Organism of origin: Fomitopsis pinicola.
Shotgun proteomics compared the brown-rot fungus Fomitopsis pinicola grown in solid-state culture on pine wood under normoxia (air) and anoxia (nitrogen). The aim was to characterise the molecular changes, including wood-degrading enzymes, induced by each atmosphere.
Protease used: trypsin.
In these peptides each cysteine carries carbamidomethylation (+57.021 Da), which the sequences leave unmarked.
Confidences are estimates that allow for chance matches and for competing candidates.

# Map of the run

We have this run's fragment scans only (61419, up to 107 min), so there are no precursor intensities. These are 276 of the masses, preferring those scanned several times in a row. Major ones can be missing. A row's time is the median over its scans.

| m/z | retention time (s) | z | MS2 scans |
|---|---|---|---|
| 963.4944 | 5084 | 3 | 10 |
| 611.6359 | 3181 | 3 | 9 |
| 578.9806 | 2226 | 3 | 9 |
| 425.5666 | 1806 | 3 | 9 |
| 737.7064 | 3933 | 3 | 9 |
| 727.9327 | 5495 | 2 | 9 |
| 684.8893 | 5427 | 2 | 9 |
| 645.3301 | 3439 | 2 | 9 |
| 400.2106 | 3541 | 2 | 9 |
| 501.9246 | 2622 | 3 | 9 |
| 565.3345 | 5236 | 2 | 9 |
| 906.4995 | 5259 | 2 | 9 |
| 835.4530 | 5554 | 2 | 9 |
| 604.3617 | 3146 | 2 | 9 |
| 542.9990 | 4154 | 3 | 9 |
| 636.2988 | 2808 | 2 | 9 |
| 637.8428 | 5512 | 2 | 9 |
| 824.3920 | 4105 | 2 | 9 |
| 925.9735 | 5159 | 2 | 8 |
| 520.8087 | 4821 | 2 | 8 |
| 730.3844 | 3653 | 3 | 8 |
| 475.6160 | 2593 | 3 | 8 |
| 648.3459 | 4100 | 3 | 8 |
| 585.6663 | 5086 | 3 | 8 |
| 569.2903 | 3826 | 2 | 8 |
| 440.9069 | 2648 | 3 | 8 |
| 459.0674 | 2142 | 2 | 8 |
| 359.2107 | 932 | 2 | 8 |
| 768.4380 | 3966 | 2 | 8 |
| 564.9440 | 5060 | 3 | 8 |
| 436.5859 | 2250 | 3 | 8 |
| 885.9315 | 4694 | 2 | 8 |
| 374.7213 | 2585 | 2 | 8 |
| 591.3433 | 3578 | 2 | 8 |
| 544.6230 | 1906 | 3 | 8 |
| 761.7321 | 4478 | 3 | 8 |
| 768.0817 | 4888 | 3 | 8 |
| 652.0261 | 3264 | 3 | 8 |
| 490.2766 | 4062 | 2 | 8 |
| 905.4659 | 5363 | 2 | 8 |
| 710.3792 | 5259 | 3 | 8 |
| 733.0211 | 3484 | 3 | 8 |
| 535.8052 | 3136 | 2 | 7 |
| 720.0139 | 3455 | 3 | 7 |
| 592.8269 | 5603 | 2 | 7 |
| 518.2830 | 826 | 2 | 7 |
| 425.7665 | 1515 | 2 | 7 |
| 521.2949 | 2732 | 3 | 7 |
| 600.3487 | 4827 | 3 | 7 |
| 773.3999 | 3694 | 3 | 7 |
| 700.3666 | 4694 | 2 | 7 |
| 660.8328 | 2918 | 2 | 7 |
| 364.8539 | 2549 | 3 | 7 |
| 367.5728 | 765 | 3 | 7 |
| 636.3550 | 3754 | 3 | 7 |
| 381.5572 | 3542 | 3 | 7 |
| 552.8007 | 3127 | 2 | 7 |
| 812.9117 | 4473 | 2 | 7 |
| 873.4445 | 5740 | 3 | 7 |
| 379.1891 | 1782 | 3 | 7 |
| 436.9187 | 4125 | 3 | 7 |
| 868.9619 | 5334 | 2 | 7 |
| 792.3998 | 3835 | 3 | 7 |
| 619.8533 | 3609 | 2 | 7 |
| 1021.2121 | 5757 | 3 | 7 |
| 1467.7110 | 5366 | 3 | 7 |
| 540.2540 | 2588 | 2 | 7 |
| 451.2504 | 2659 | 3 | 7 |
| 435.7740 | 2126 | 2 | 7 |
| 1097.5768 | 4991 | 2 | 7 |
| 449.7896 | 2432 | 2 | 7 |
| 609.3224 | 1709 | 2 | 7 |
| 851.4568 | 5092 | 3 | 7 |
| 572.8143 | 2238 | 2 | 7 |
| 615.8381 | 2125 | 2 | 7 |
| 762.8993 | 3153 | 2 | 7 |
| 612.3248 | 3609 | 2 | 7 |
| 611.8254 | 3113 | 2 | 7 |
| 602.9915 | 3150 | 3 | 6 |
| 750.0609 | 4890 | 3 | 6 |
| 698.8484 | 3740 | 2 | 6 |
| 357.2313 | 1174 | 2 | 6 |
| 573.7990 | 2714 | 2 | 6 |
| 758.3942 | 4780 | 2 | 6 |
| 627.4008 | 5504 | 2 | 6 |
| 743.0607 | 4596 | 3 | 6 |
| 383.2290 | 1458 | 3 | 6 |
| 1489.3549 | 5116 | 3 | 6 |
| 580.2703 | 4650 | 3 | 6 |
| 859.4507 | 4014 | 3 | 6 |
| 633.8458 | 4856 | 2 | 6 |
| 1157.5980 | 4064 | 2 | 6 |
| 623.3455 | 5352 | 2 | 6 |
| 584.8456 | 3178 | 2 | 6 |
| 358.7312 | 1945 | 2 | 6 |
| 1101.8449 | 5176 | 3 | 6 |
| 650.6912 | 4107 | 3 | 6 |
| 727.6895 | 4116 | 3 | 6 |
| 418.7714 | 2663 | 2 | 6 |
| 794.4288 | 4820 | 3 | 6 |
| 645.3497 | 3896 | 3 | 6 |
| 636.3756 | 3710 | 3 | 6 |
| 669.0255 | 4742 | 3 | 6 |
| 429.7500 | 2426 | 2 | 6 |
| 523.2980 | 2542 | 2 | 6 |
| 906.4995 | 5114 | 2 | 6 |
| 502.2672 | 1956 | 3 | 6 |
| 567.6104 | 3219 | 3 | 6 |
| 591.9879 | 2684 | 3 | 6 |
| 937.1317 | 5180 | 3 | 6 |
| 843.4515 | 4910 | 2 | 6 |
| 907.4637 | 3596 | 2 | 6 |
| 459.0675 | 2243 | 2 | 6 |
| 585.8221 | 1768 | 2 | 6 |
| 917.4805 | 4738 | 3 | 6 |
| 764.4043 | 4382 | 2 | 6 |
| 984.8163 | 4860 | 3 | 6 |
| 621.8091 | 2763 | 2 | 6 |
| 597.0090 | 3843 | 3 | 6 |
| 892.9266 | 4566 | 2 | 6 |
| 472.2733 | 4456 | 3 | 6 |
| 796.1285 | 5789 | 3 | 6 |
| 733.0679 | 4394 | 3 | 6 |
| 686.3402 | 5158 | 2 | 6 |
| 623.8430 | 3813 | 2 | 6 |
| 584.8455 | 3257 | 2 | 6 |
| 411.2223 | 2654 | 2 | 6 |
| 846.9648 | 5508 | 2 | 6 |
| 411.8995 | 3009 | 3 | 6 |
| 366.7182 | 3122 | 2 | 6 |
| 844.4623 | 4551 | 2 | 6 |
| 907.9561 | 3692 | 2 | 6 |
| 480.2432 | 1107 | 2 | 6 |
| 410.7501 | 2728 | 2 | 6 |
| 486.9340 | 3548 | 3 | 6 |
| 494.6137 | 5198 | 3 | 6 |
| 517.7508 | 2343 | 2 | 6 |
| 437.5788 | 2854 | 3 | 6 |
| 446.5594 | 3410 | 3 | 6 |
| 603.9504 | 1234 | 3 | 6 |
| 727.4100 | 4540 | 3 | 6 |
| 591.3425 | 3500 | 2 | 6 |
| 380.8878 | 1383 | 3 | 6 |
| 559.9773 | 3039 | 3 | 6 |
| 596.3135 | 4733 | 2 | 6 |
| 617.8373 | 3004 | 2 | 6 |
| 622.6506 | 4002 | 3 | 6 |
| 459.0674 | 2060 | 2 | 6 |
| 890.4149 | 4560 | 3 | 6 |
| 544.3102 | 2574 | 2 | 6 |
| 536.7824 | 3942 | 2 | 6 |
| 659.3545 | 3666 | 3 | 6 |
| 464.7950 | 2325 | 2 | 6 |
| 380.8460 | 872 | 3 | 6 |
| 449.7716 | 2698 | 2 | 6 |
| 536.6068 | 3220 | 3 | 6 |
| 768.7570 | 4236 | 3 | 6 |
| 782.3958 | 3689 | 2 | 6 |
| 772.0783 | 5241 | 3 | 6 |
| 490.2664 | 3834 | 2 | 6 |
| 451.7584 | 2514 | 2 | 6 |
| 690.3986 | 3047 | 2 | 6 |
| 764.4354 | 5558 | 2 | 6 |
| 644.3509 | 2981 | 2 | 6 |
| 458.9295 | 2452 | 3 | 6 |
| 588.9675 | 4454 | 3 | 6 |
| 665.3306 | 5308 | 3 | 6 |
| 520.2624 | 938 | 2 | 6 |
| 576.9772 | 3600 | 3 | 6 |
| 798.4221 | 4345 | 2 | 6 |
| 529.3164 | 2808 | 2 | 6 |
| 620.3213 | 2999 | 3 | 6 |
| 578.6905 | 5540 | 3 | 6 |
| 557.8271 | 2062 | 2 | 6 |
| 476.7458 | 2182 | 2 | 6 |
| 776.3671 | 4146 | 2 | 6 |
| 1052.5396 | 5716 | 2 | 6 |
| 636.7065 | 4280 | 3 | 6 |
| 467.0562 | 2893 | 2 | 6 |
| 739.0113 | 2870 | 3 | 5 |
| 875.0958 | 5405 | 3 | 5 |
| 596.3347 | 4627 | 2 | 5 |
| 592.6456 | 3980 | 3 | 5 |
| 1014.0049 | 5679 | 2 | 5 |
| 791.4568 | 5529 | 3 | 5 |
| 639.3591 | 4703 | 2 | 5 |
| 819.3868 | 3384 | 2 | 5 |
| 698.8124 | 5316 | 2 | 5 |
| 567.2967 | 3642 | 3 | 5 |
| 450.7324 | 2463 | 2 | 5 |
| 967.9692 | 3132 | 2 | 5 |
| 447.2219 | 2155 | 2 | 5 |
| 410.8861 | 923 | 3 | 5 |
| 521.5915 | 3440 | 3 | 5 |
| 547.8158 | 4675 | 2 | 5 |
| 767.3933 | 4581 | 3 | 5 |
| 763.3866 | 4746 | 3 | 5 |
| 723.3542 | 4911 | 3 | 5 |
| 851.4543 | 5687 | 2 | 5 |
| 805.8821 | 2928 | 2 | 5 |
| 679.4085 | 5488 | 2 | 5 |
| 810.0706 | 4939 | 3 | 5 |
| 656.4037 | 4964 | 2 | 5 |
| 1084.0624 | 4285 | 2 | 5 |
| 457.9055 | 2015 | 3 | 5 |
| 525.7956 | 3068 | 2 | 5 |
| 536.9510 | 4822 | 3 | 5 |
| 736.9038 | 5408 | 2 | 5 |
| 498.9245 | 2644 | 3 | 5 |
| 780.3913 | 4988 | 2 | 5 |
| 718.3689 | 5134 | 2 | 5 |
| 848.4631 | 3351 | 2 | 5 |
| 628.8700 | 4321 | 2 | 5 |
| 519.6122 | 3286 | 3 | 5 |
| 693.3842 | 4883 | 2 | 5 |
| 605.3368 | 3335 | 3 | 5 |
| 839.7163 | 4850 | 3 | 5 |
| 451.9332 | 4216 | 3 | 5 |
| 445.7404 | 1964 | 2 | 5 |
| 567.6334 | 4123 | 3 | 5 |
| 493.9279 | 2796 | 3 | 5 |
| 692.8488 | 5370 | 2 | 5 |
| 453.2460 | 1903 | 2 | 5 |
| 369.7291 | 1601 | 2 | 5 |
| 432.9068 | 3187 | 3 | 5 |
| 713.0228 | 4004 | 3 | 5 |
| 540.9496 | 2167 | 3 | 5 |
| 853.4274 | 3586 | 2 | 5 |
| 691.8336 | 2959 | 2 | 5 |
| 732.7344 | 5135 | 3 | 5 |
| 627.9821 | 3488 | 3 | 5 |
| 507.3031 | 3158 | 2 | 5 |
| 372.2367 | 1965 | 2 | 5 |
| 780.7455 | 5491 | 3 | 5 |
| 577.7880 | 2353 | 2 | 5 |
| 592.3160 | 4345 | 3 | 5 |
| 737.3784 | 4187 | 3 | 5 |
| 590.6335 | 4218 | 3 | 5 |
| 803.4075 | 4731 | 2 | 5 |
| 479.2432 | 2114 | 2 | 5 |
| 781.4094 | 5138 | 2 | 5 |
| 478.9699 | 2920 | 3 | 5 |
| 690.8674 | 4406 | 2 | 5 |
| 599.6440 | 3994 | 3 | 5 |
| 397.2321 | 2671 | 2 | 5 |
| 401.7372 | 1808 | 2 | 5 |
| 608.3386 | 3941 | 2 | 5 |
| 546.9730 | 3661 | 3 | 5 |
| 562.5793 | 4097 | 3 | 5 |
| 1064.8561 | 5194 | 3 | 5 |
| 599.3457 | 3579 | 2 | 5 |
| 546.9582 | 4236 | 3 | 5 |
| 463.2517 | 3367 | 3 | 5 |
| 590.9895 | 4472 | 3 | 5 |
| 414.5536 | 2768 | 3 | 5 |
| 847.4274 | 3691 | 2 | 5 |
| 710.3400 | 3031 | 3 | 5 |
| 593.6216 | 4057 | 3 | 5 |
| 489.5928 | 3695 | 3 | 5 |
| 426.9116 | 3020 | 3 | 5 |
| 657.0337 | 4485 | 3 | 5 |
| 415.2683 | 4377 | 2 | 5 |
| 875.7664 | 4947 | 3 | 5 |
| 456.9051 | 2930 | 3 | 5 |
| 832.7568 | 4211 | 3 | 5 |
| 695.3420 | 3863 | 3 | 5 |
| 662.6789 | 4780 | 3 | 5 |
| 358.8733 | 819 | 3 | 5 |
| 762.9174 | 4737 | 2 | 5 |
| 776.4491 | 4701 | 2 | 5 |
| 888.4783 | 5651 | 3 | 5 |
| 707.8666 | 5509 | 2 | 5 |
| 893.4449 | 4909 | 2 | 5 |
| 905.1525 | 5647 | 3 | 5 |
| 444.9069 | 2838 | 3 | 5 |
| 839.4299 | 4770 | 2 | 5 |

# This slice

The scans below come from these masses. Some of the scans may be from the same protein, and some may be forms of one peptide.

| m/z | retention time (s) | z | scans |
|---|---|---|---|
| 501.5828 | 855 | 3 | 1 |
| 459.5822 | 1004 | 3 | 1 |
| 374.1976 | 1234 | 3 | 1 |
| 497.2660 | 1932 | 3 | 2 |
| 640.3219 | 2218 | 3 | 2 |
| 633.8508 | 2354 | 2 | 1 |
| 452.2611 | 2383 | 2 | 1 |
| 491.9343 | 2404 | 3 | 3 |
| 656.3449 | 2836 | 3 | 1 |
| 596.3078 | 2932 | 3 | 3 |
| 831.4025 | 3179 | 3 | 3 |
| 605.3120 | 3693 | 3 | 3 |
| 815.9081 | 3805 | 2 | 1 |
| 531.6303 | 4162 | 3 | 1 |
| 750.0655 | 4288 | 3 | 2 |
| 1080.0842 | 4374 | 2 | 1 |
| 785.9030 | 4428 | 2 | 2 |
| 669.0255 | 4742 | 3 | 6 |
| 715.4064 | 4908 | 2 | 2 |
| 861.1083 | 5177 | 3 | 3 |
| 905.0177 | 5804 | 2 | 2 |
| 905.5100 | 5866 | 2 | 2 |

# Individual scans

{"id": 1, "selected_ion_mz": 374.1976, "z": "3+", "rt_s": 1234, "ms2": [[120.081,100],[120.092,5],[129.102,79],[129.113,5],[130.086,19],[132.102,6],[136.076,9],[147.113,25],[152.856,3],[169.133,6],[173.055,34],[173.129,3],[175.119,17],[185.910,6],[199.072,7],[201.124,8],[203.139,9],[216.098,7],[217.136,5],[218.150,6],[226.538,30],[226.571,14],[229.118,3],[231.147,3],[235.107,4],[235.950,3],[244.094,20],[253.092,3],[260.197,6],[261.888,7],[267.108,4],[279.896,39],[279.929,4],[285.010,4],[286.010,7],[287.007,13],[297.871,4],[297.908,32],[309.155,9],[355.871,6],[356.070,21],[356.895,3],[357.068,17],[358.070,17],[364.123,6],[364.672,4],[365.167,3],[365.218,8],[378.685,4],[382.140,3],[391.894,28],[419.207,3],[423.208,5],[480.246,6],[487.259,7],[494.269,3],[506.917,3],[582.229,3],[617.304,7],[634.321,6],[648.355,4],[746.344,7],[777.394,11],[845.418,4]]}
Possible identities:
1) FKVEHDFAK, probability 99%
Protein: Acetohydroxy-acid reductoisomerase (FOMPIDRAFT_1028183, S8G0C6, Fomitopsis schrenkii)
What each peak is: 120.081: imm F, 129.102: y(1)-H2O, 130.086: y(1)-NH3, 147.113: y(1), 201.124: y(2)-NH3, 218.150: y(2), 309.155: y(5)^2, 364.672: y(6)-H2O^2, 365.167: y(6)-NH3^2, 365.218: y(3), 378.685: b(6)^2, 423.208: y(7)^2, 480.246: y(4), 487.259: y(8)^2, 494.269: int(KVEH), 617.304: y(5), 746.344: y(6), 845.418: y(7)

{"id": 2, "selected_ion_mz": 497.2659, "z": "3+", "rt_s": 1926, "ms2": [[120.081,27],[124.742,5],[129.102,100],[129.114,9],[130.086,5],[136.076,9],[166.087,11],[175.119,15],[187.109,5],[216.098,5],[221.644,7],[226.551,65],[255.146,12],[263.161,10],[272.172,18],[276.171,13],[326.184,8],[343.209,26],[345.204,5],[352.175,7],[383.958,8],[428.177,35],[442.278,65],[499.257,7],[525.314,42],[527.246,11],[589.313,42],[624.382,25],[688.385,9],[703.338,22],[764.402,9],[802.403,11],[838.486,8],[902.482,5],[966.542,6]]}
Possible identities:
1) FKPSQDVVM[Oxidation]VAPR, probability 99%
Protein: Acetohydroxy-acid reductoisomerase (FOMPIDRAFT_1028183, S8G0C6, Fomitopsis schrenkii)
What each peak is: 120.081: imm F, 129.114: imm R, 175.119: y(1), 216.098: int(SQ), 221.644: y(4)^2, 255.146: y(2)-NH3, 272.172: y(2), 276.171: b(2), 326.184: y(3)-NH3, 343.209: y(3), 352.175: b(6)^2, 428.177: int(PSQD), 442.278: y(4), 525.314: y(5)-CH4SO, 527.246: int(PSQDV), 589.313: y(5), 624.382: y(6)-CH4SO, 688.385: y(6), 703.338: b(6), 802.403: b(7), 902.482: y(8), 966.542: y(9)-CH4SO

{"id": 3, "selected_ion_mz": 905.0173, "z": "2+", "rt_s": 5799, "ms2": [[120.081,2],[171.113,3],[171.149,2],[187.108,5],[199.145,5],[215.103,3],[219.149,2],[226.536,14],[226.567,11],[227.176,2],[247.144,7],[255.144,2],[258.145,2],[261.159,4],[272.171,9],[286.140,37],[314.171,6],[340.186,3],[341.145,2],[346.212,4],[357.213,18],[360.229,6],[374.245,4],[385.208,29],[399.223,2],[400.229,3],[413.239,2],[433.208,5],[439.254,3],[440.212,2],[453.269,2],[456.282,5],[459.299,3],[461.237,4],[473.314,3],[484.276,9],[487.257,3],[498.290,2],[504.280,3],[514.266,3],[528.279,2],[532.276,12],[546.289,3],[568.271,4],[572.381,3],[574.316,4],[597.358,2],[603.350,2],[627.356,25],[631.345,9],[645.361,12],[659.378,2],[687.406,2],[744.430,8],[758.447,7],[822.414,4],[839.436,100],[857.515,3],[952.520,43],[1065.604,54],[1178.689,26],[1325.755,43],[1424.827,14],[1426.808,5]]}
Possible identities:
1) VADVVFILIPDQVQPR, probability 99%
Protein: Acetohydroxy-acid reductoisomerase (FOMPIDRAFT_1028183, S8G0C6, Fomitopsis schrenkii)
What each peak is: 120.081: imm F, 171.113: b(2), 171.149: int(VV-CO), 187.108: int(DV-CO), 199.145: int(VV), 215.103: int(DV), 219.149: int(VF-CO), 227.176: int(IL), 247.144: int(VF), 255.144: y(2)-NH3, 258.145: a(3), 261.159: int(FI), 272.171: y(2), 286.140: b(3), 314.171: int(DVV), 341.145: int(PDQ), 346.212: int(VVF), 357.213: a(4), 360.229: int(VFI), 374.245: int(FIL), 385.208: b(4), 400.229: y(3), 439.254: int(LIPD), 440.212: int(PDQV), 456.282: a(5), 459.299: int(VVFI), 461.237: int(DVVF), 473.314: int(VFIL), 484.276: b(5), 568.271: int(PDQVQ), 603.350: a(6), 627.356: y(5), 631.345: b(6), 744.430: b(7), 822.414: y(7)-NH3, 839.436: y(7), 857.515: b(8), 952.520: y(8), 1065.604: y(9), 1178.689: y(10), 1325.755: y(11), 1424.827: y(12)

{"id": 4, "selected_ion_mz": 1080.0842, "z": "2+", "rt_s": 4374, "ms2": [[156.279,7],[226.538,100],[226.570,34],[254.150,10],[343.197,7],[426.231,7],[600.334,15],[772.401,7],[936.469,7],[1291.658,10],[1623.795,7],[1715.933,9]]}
Possible identities:
1) ATVATPITIQEVYATPEVQK, probability 60%
2) something else, probability 40%
Protein: BRO domain-containing protein 1 (FOMPIDRAFT_1014869, S8EG37, Fomitopsis schrenkii), if the peptide is right
What each peak is: 254.150: b(3)-H2O, 343.197: b(4), 426.231: b(5)-H2O, 600.334: y(5), 1291.658: y(11), 1715.933: y(15)

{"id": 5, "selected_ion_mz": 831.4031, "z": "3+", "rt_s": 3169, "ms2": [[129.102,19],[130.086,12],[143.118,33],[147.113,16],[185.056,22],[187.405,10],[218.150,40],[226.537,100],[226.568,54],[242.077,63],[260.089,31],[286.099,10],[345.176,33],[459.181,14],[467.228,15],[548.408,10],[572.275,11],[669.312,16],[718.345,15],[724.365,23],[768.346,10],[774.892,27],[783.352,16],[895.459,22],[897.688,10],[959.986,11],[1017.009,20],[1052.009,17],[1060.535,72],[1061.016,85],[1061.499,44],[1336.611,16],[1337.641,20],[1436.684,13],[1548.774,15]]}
Possible identities:
1) DSGISNEQIIVANRPDSYAEDAK, probability 99%
Protein: Acetohydroxy-acid reductoisomerase (FOMPIDRAFT_1028183, S8G0C6, Fomitopsis schrenkii)
What each peak is: 129.102: y(1)-H2O, 130.086: y(1)-NH3, 147.113: y(1), 185.056: b(2)-H2O, 218.150: y(2), 242.077: b(3)-H2O, 260.089: b(3), 345.176: int(SGIS), 459.181: int(SNEQ), 718.345: y(13)^2, 774.892: y(14)^2, 783.352: y(7), 895.459: y(16)^2, 959.986: y(17)^2, 1017.009: y(18)^2, 1052.009: y(19)-NH3^2, 1060.535: y(19)^2, 1336.611: y(12), 1548.774: y(14)

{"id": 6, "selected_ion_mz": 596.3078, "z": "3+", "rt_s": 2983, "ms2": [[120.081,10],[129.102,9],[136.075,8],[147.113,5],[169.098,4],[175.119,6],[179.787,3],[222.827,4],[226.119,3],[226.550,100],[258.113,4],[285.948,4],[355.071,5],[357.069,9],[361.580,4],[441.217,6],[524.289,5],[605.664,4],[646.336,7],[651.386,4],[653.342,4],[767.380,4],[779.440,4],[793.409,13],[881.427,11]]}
Possible identities:
1) RNPGVENNLFAGELEK, probability 90%
Protein: BRO domain-containing protein 1 (FOMPIDRAFT_1014869, S8EG37, Fomitopsis schrenkii)
What each peak is: 120.081: imm F, 129.102: y(1)-H2O, 147.113: y(1), 441.217: b(8)^2, 524.289: b(5), 646.336: y(6), 653.342: b(6), 767.380: b(7), 793.409: y(7), 881.427: b(8)

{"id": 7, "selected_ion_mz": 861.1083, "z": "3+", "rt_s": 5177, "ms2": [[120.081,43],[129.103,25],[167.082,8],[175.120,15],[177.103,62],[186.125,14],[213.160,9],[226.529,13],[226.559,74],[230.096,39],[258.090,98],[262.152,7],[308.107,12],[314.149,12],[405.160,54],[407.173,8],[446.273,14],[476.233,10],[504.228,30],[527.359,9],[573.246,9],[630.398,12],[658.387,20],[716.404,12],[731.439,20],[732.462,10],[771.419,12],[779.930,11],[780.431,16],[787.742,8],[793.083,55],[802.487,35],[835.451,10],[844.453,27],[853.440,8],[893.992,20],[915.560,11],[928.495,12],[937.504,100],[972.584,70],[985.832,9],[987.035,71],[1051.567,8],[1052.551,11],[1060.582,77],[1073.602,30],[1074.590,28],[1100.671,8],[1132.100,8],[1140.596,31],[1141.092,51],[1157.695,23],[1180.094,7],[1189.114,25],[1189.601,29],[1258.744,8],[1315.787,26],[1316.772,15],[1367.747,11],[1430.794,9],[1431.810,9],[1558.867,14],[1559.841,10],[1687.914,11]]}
Possible identities:
1) GFPCFVSVEQDGTGKGLATALALSR, probability 99%
Protein: Acetohydroxy-acid reductoisomerase (FOMPIDRAFT_1028183, S8G0C6, Fomitopsis schrenkii)
What each peak is: 120.081: imm F, 175.120: y(1), 177.103: a(2), 186.125: int(GK), 230.096: int(PC-CO), 258.090: int(PC), 262.152: y(2), 308.107: int(CF), 405.160: int(FPC), 407.173: int(CFV), 446.273: y(4), 504.228: int(PCFV), 630.398: y(6), 658.387: y(14)^2, 731.439: y(7), 771.419: y(16)-NH3^2, 779.930: y(16)^2, 780.431: y(16)^2 iso1, 793.083: y(23)^3, 802.487: y(8), 835.451: y(17)-H2O^2, 844.453: y(17)^2, 893.992: y(18)^2, 915.560: y(9), 928.495: y(19)-H2O^2, 937.504: y(19)^2, 972.584: y(10), 987.035: y(20)^2, 1051.567: y(21)-H2O^2, 1060.582: y(21)^2, 1100.671: y(11), 1140.596: y(22)^2, 1141.092: y(22)^2 iso1, 1157.695: y(12), 1180.094: y(23)-H2O^2, 1189.114: y(23)^2, 1258.744: y(13), 1315.787: y(14), 1430.794: y(15), 1431.810: y(15) iso1, 1558.867: y(16), 1687.914: y(17)

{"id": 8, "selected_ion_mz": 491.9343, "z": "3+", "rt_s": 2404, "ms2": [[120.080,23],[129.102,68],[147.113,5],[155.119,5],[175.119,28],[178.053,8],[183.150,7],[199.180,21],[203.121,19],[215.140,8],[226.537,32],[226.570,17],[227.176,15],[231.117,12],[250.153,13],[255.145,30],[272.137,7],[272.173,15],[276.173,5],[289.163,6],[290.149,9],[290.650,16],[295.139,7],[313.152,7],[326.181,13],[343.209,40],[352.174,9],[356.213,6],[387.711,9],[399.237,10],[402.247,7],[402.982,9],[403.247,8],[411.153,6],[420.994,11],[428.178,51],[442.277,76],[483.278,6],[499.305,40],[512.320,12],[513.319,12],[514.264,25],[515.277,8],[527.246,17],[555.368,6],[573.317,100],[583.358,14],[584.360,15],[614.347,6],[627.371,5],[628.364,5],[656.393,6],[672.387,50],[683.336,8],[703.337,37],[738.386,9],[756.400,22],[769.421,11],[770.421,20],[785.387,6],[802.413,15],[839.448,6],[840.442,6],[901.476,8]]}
Relative to scan 2, this peptide measures about 15.99 Da lighter. The peaks in common include that scan's b(2), b(6), b(6)^2, b(7), y(1), y(2), y(3) and y(4). Moved by the same mass: scan 2's y(5) to 573.317, y(6) to 672.387.
Possible identities:
1) FKPSQDVVMVAPR, probability 98%
Protein: Acetohydroxy-acid reductoisomerase (FOMPIDRAFT_1028183, S8G0C6, Fomitopsis schrenkii)
What each peak is: 120.080: imm F, 175.119: y(1), 203.121: int(VM-CO), 231.117: int(VM), 255.145: y(2)-NH3, 272.173: y(2), 276.173: b(2), 295.139: int(PSQ-H2O), 313.152: int(PSQ), 326.181: y(3)-NH3, 343.209: y(3), 352.174: b(6)^2, 428.178: int(PSQD), 442.277: y(4), 527.246: int(PSQDV), 573.317: y(5), 672.387: y(6), 703.337: b(6), 785.387: b(7)-NH3, 802.413: b(7), 901.476: b(8)

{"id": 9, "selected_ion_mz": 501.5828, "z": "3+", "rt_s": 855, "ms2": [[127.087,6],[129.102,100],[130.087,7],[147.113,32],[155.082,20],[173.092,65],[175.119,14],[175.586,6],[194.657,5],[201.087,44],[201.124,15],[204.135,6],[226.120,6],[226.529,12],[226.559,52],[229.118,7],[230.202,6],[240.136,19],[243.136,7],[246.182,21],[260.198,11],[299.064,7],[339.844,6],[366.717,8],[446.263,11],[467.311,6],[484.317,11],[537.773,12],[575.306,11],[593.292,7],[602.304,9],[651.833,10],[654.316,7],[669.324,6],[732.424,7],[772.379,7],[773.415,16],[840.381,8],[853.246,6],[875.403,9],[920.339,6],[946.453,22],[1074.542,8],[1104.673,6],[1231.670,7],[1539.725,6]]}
Possible identities:
1) AEVEKADNAEAEVK, probability 99%
Protein: BRO domain-containing protein 1 (FOMPIDRAFT_1014869, S8EG37, Fomitopsis schrenkii)
What each peak is: 129.102: y(1)-H2O, 130.087: y(1)-NH3, 147.113: y(1), 173.092: a(2), 201.087: b(2), 201.124: int(EV-CO), 229.118: int(EV), 246.182: y(2), 446.263: y(4), 537.773: y(10)^2, 575.306: y(5), 593.292: y(11)-H2O^2, 602.304: y(11)^2, 651.833: y(12)^2, 840.381: b(8)-NH3, 875.403: y(8), 946.453: y(9), 1074.542: y(10)

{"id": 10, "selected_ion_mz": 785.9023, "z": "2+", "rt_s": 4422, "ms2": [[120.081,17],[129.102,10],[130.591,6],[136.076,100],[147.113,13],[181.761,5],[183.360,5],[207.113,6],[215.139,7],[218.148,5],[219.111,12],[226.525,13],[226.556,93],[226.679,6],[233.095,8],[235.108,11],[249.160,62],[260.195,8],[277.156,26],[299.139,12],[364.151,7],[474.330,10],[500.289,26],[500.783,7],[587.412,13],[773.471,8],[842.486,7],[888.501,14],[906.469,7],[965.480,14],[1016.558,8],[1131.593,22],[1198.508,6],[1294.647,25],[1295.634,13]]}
Possible identities:
1) IYYDQDADLTLLK, probability 99%
Protein: Acetohydroxy-acid reductoisomerase (FOMPIDRAFT_1028183, S8G0C6, Fomitopsis schrenkii)
What each peak is: 129.102: y(1)-H2O, 136.076: imm Y, 147.113: y(1), 215.139: int(LT), 249.160: a(2), 260.195: y(2), 277.156: b(2), 474.330: y(4), 587.412: y(5), 773.471: y(7), 888.501: y(8), 1016.558: y(9), 1131.593: y(10), 1198.508: b(10), 1294.647: y(11)

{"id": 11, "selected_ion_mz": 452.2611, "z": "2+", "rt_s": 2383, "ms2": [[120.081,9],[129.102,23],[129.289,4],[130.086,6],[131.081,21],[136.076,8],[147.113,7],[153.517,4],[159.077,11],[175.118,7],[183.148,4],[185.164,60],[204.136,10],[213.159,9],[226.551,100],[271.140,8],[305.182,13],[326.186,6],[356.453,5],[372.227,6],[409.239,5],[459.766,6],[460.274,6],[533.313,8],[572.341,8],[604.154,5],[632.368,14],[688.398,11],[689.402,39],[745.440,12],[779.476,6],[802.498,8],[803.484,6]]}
Possible identities:
1) SALESLGVK, probability 90%
Protein: BRO domain-containing protein 1 (FOMPIDRAFT_1014869, S8EG37, Fomitopsis schrenkii)
What each peak is: 129.102: y(1)-H2O, 130.086: y(1)-NH3, 131.081: a(2), 147.113: y(1), 159.077: b(2), 632.368: y(6), 745.440: y(7)

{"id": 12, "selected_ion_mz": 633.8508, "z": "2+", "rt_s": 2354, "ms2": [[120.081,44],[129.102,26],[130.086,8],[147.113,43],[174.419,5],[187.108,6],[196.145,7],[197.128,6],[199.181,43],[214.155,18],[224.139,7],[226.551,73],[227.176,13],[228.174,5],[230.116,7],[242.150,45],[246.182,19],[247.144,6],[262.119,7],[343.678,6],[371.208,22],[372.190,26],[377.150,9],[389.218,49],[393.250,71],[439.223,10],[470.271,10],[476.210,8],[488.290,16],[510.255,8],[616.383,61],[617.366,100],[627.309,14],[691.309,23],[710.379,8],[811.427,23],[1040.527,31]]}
Possible identities:
1) LITQTSIAYEK, probability 99%
Protein: BRO domain-containing protein 1 (FOMPIDRAFT_1014869, S8EG37, Fomitopsis schrenkii)
What each peak is: 129.102: y(1)-H2O, 130.086: y(1)-NH3, 147.113: y(1), 199.181: a(2), 227.176: b(2), 439.223: y(3), 510.255: y(4), 710.379: y(6), 811.427: y(7), 1040.527: y(9)

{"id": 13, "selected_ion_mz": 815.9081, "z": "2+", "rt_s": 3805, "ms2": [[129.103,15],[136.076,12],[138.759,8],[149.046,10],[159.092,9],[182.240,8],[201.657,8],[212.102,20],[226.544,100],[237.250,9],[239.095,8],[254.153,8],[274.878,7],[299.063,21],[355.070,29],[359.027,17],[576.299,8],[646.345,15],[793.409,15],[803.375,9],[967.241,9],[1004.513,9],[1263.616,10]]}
Possible identities:
1) NPGVENNLFAGELEK, probability 90%
Protein: BRO domain-containing protein 1 (FOMPIDRAFT_1014869, S8EG37, Fomitopsis schrenkii)
What each peak is: 129.103: y(1)-H2O, 212.102: b(2), 646.345: y(6), 793.409: y(7), 1263.616: y(11)

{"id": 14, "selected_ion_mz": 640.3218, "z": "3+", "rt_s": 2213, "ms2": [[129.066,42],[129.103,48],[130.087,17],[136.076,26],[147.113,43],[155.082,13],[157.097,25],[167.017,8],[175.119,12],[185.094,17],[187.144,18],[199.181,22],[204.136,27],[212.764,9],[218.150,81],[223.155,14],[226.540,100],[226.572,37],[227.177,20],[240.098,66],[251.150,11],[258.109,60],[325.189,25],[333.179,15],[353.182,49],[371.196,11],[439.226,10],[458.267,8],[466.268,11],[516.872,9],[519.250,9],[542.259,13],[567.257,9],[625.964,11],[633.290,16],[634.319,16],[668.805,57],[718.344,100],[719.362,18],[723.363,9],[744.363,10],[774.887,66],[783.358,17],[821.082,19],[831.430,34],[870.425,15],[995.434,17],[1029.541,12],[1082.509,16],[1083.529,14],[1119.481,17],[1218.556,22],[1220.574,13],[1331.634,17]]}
Compared with scan 5, the neutral mass is about 573.24 Da lighter. Recurring here: scan 5's y(1), y(2), y(7), y(13)^2 and y(14)^2.
Possible identities:
1) EQIIVANRPDSYAEDAK, probability 99%
Protein: Acetohydroxy-acid reductoisomerase (FOMPIDRAFT_1028183, S8G0C6, Fomitopsis schrenkii)
What each peak is: 129.103: y(1)-H2O, 130.087: y(1)-NH3, 136.076: imm Y, 147.113: y(1), 199.181: int(II-CO), 218.150: y(2), 227.177: int(II), 240.098: b(2)-H2O, 258.109: b(2), 333.179: y(3), 353.182: b(3)-H2O, 371.196: b(3), 466.268: b(4)-H2O, 633.290: y(11)^2, 634.319: prec-H2O^3, 668.805: y(12)^2, 718.344: y(13)^2, 774.887: y(14)^2, 783.358: y(7), 831.430: y(15)^2, 995.434: y(9)

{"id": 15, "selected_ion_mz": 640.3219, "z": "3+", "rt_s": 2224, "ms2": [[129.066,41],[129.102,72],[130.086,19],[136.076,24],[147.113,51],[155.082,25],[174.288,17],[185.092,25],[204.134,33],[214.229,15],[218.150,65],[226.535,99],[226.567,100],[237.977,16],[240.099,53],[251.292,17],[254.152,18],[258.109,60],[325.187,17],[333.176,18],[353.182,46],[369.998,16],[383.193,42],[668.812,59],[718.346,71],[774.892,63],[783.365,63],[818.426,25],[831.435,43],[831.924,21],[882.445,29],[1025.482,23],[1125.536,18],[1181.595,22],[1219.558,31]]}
The same precursor as scan 14 and at about the same time. The peaks in common include scan 14's b(2), y(1), y(2), y(3), y(12)^2, y(13)^2, y(14)^2 and y(15)^2.
Possible identities:
1) EQIIVANRPDSYAEDAK, probability 99%
Protein: Acetohydroxy-acid reductoisomerase (FOMPIDRAFT_1028183, S8G0C6, Fomitopsis schrenkii)
What each peak is: 129.102: y(1)-H2O, 130.086: y(1)-NH3, 136.076: imm Y, 147.113: y(1), 218.150: y(2), 240.099: b(2)-H2O, 258.109: b(2), 333.176: y(3), 353.182: b(3)-H2O, 668.812: y(12)^2, 718.346: y(13)^2, 774.892: y(14)^2, 831.435: y(15)^2

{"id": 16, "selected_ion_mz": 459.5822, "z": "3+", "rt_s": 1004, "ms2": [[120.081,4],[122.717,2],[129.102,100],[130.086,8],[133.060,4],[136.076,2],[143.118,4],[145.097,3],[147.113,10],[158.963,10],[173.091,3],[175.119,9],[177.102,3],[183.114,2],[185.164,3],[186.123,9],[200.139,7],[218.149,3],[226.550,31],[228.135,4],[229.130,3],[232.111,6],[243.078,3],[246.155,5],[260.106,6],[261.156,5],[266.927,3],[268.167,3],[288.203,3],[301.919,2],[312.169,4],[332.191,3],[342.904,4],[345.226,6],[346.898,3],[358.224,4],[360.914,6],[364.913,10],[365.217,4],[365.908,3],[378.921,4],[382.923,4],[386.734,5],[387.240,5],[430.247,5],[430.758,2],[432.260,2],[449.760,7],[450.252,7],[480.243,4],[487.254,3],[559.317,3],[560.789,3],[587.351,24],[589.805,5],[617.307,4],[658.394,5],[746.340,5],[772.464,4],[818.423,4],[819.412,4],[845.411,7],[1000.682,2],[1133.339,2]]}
Against scan 1, this peptide measures about 256.15 Da heavier. Shared peaks include that scan's y(1), y(2), y(3), y(4), y(5), y(6), y(7) and y(8)^2.
Possible identities:
1) AKGFKVEHDFAK, probability 99%
Protein: Acetohydroxy-acid reductoisomerase (FOMPIDRAFT_1028183, S8G0C6, Fomitopsis schrenkii)
What each peak is: 120.081: b(3)-H2O^2, 129.102: y(1)-H2O, 130.086: y(1)-NH3, 147.113: y(1), 183.114: y(3)^2, 200.139: b(2), 218.149: y(2), 232.111: y(4)-NH3^2, 365.217: y(3), 480.243: y(4), 487.254: y(8)^2, 560.789: y(9)^2, 617.307: y(5), 746.340: y(6), 845.411: y(7)

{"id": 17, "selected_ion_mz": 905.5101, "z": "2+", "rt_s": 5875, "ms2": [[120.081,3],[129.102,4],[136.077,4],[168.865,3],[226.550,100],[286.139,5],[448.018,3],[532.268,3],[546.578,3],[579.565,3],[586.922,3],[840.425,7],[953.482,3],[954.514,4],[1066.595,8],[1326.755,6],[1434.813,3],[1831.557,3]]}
Possible identities:
1) VADVVFILIPDQVQ[Deamidated]PR, probability 35%
2) VADVVFILIPDQ[Deamidated]VQPR, probability 35%
3) something else, probability 30%
Localization is not certain.
Protein: Acetohydroxy-acid reductoisomerase (FOMPIDRAFT_1028183, S8G0C6, Fomitopsis schrenkii), if the peptide is right
What each peak is (top candidate): 120.081: imm F, 286.139: b(3), 840.425: y(7), 1066.595: y(9), 1326.755: y(11)

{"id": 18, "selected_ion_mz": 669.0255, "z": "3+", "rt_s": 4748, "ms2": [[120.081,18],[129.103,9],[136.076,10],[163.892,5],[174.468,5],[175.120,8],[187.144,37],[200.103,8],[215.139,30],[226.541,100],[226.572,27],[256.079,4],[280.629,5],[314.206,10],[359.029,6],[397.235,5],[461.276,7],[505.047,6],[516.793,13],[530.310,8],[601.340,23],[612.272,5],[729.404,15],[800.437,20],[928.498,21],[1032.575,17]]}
Possible identities:
1) TIVFLGFGNQGAAQAQNLR, probability 99%
Protein: Acetohydroxy-acid reductoisomerase (FOMPIDRAFT_1028183, S8G0C6, Fomitopsis schrenkii)
What each peak is: 120.081: imm F, 175.120: y(1), 187.144: a(2), 200.103: int(AQ), 215.139: b(2), 314.206: b(3), 461.276: b(4), 530.310: y(4), 601.340: y(5), 729.404: y(6), 800.437: y(7), 928.498: y(9)

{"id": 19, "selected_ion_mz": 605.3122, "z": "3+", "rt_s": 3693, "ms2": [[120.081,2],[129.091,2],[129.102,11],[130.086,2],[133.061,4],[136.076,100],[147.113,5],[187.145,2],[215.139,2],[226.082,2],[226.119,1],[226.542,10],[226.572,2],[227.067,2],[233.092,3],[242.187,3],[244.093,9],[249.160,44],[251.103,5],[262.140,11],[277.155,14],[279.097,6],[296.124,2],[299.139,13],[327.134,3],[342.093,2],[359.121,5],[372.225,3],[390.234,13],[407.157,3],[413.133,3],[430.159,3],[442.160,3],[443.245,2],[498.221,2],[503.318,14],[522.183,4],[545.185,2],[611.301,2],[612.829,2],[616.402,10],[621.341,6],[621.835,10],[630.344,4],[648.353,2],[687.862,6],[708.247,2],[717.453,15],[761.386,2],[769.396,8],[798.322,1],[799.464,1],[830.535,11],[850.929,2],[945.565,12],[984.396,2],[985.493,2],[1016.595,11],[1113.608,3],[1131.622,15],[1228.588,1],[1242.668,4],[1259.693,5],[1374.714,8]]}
Against scan 10, the neutral mass is about 243.12 Da heavier. Recurring here: that scan's b(2) and y(1). Shifted by that mass: that scan's y(2) to 503.318 (y(4) here), y(4) to 717.453 (y(6) here), y(5) to 830.535 (y(7) here), y(7) to 1016.595 (y(9) here), y(8) to 1131.622 (y(10) here).
Possible identities:
1) IYYDQDADLTLLKDK, probability 99%
Protein: Acetohydroxy-acid reductoisomerase (FOMPIDRAFT_1028183, S8G0C6, Fomitopsis schrenkii)
What each peak is: 129.102: y(1)-H2O, 130.086: y(1)-NH3, 136.076: imm Y, 147.113: y(1), 187.145: int(LT-CO), 215.139: int(LT), 242.187: int(LK), 244.093: int(DQ), 249.160: a(2), 251.103: int(YD-CO), 262.140: y(2), 277.155: b(2), 279.097: int(YD), 299.139: int(YY-CO), 327.134: int(YY), 359.121: int(DQD), 372.225: y(3)-H2O, 390.234: y(3), 407.157: int(YDQ), 430.159: int(DQDA), 442.160: int(YYD), 503.318: y(4), 522.183: int(YDQD), 616.402: y(5), 621.341: y(11)-H2O^2, 621.835: y(11)-NH3^2, 630.344: y(11)^2, 687.862: y(12)^2, 717.453: y(6), 769.396: y(13)^2, 798.322: b(6), 830.535: y(7), 850.929: y(14)^2, 945.565: y(8), 984.396: b(8), 1016.595: y(9), 1113.608: y(10)-H2O, 1131.622: y(10), 1242.668: y(11)-NH3, 1259.693: y(11), 1374.714: y(12)

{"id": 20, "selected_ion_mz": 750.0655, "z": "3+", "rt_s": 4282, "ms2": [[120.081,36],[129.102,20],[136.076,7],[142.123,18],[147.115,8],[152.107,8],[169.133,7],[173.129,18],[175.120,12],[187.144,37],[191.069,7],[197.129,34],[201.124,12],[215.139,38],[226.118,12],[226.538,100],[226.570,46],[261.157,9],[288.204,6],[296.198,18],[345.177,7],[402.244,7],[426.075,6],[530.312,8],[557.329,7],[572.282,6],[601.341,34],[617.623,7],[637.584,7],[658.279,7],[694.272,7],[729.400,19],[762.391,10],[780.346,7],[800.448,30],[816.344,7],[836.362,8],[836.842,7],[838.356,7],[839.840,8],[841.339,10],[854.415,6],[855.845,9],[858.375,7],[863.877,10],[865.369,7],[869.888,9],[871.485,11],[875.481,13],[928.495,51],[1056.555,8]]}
Relative to scan 18, this peptide measures about 243.12 Da heavier. Shared peaks include that scan's y(1), y(4), y(5), y(6), y(7) and y(9). Moved by the same mass: scan 18's b(3) to 557.329 (b(5) here).
Possible identities:
1) DKTIVFLGFGNQGAAQAQNLR, probability 99%
Protein: Acetohydroxy-acid reductoisomerase (FOMPIDRAFT_1028183, S8G0C6, Fomitopsis schrenkii)
What each peak is: 120.081: imm F, 175.120: y(1), 226.118: b(2)-H2O, 288.204: y(2), 345.177: b(3), 402.244: y(3), 530.312: y(4), 557.329: b(5), 601.341: y(5), 729.400: y(6), 800.448: y(7), 871.485: y(8), 928.495: y(9), 1056.555: y(10)

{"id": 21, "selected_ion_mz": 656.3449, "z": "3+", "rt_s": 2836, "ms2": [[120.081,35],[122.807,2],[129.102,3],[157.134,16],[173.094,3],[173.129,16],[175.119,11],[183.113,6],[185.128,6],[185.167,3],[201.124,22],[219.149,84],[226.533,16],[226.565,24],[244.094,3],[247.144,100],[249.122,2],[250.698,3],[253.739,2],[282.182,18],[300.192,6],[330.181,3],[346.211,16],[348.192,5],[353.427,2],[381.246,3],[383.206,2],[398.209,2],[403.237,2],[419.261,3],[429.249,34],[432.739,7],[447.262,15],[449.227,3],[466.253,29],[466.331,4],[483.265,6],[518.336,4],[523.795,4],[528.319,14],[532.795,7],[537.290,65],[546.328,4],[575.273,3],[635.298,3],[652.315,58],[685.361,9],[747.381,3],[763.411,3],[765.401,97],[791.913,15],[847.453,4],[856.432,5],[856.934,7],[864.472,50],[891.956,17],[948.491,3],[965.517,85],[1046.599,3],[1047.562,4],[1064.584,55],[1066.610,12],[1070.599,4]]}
Possible identities:
1) AIAEGGVGGEEEVPLEVRR, probability 90%
Protein: BRO domain-containing protein 1 (FOMPIDRAFT_1014869, S8EG37, Fomitopsis schrenkii)
What each peak is: 157.134: a(2), 175.119: y(1), 185.128: b(2), 685.361: y(12)^2, 763.411: y(14)^2, 791.913: y(15)^2, 856.432: y(16)^2, 856.934: y(16)^2 iso1, 891.956: y(17)^2, 948.491: y(18)^2

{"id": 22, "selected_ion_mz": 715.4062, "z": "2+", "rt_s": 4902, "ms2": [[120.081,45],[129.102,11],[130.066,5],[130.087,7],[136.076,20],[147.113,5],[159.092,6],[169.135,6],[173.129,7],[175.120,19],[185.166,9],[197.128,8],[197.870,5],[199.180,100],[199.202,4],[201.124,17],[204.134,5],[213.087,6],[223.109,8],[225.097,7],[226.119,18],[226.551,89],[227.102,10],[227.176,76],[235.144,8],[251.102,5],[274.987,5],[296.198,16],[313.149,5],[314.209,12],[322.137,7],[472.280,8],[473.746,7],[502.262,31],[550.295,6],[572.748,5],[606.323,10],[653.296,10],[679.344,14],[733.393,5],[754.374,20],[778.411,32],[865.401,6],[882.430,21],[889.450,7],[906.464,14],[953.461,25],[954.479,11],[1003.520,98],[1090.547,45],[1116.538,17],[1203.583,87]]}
Possible identities:
1) LLLSPQVEEVFR, probability 99%
Protein: BRO domain-containing protein 1 (FOMPIDRAFT_1014869, S8EG37, Fomitopsis schrenkii)
What each peak is: 120.081: imm F, 173.129: int(LS-CO), 175.120: y(1), 199.180: a(2), 201.124: int(LS), 226.119: int(PQ), 227.176: b(2), 313.149: int(SPQ), 502.262: y(8)^2, 550.295: y(4), 679.344: y(5), 778.411: y(6), 889.450: y(7)-NH3, 906.464: y(7), 1003.520: y(8), 1090.547: y(9)
Likely also present: IISYAQGFMLMR (2+, m/z 715.37): 314.209: b(3), 754.374: y(6), 882.430: y(7), 1116.538: y(9)

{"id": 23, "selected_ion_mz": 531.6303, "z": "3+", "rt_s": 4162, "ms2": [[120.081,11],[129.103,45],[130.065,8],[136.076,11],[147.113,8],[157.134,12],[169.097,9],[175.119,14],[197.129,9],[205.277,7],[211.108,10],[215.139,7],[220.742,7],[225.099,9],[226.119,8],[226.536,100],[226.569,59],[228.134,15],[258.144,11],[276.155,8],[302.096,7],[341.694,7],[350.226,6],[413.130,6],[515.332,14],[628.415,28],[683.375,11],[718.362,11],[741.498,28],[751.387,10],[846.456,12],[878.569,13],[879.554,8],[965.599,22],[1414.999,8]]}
Possible identities:
1) VQADDVSHLLLLNR, probability 99%
Protein: BRO domain-containing protein 1 (FOMPIDRAFT_1014869, S8EG37, Fomitopsis schrenkii)
What each peak is: 175.119: y(1), 211.108: b(2)-NH3, 228.134: b(2), 302.096: int(ADD), 515.332: y(4), 628.415: y(5), 683.375: y(12)^2, 741.498: y(6), 878.569: y(7), 965.599: y(8)

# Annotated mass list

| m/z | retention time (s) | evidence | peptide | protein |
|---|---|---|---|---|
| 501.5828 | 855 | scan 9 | AEVEKADNAEAEVK | BRO domain-containing protein 1 (S8EG37) |
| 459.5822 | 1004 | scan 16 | AKGFKVEHDFAK | Acetohydroxy-acid reductoisomerase (S8G0C6) |
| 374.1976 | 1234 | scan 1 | FKVEHDFAK | Acetohydroxy-acid reductoisomerase (S8G0C6) |
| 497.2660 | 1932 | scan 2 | FKPSQDVVM[Oxidation]VAPR | Acetohydroxy-acid reductoisomerase (S8G0C6) |
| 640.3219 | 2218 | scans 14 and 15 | EQIIVANRPDSYAEDAK | Acetohydroxy-acid reductoisomerase (S8G0C6) |
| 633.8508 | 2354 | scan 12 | LITQTSIAYEK | BRO domain-containing protein 1 (S8EG37) |
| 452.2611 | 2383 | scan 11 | SALESLGVK | BRO domain-containing protein 1 (S8EG37) |
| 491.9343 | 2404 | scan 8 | FKPSQDVVMVAPR | Acetohydroxy-acid reductoisomerase (S8G0C6) |
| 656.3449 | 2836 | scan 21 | AIAEGGVGGEEEVPLEVRR | BRO domain-containing protein 1 (S8EG37) |
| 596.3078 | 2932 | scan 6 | RNPGVENNLFAGELEK | BRO domain-containing protein 1 (S8EG37) |
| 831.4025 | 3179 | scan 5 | DSGISNEQIIVANRPDSYAEDAK | Acetohydroxy-acid reductoisomerase (S8G0C6) |
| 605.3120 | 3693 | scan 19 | IYYDQDADLTLLKDK | Acetohydroxy-acid reductoisomerase (S8G0C6) |
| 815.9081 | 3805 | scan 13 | NPGVENNLFAGELEK | BRO domain-containing protein 1 (S8EG37) |
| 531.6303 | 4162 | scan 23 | VQADDVSHLLLLNR | BRO domain-containing protein 1 (S8EG37) |
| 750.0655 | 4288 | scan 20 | DKTIVFLGFGNQGAAQAQNLR | Acetohydroxy-acid reductoisomerase (S8G0C6) |
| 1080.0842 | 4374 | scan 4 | ATVATPITIQEVYATPEVQK (uncertain) | BRO domain-containing protein 1 (S8EG37), if the peptide is right |
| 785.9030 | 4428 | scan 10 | IYYDQDADLTLLK | Acetohydroxy-acid reductoisomerase (S8G0C6) |
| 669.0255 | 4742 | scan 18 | TIVFLGFGNQGAAQAQNLR | Acetohydroxy-acid reductoisomerase (S8G0C6) |
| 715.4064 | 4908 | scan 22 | LLLSPQVEEVFR | BRO domain-containing protein 1 (S8EG37) |
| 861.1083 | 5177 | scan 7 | GFPCFVSVEQDGTGKGLATALALSR | Acetohydroxy-acid reductoisomerase (S8G0C6) |
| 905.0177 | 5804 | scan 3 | VADVVFILIPDQVQPR | Acetohydroxy-acid reductoisomerase (S8G0C6) |
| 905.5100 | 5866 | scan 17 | VADVVFILIPDQVQ[Deamidated]PR (only a guess) | Acetohydroxy-acid reductoisomerase (S8G0C6), if the peptide is right |

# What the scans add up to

- Scans 1, 2, 3, 5, 7, 8, 10, 14, 15, 16, 18, 19 and 20: 11 peptides of Acetohydroxy-acid reductoisomerase (FOMPIDRAFT_1028183, S8G0C6, Fomitopsis schrenkii). These scans cover residues 6-74, 78-93, 124-136 and 151-175 of its 341 residues. Scan 17 may belong here too.
- Scans 6, 9, 11, 12, 13, 21, 22 and 23: 8 peptides of BRO domain-containing protein 1 (FOMPIDRAFT_1014869, S8EG37, Fomitopsis schrenkii). These scans cover residues 98-108, 394-416, 424-442, 545-556 and 619-648 of its 1028 residues. Scan 4 may belong here too.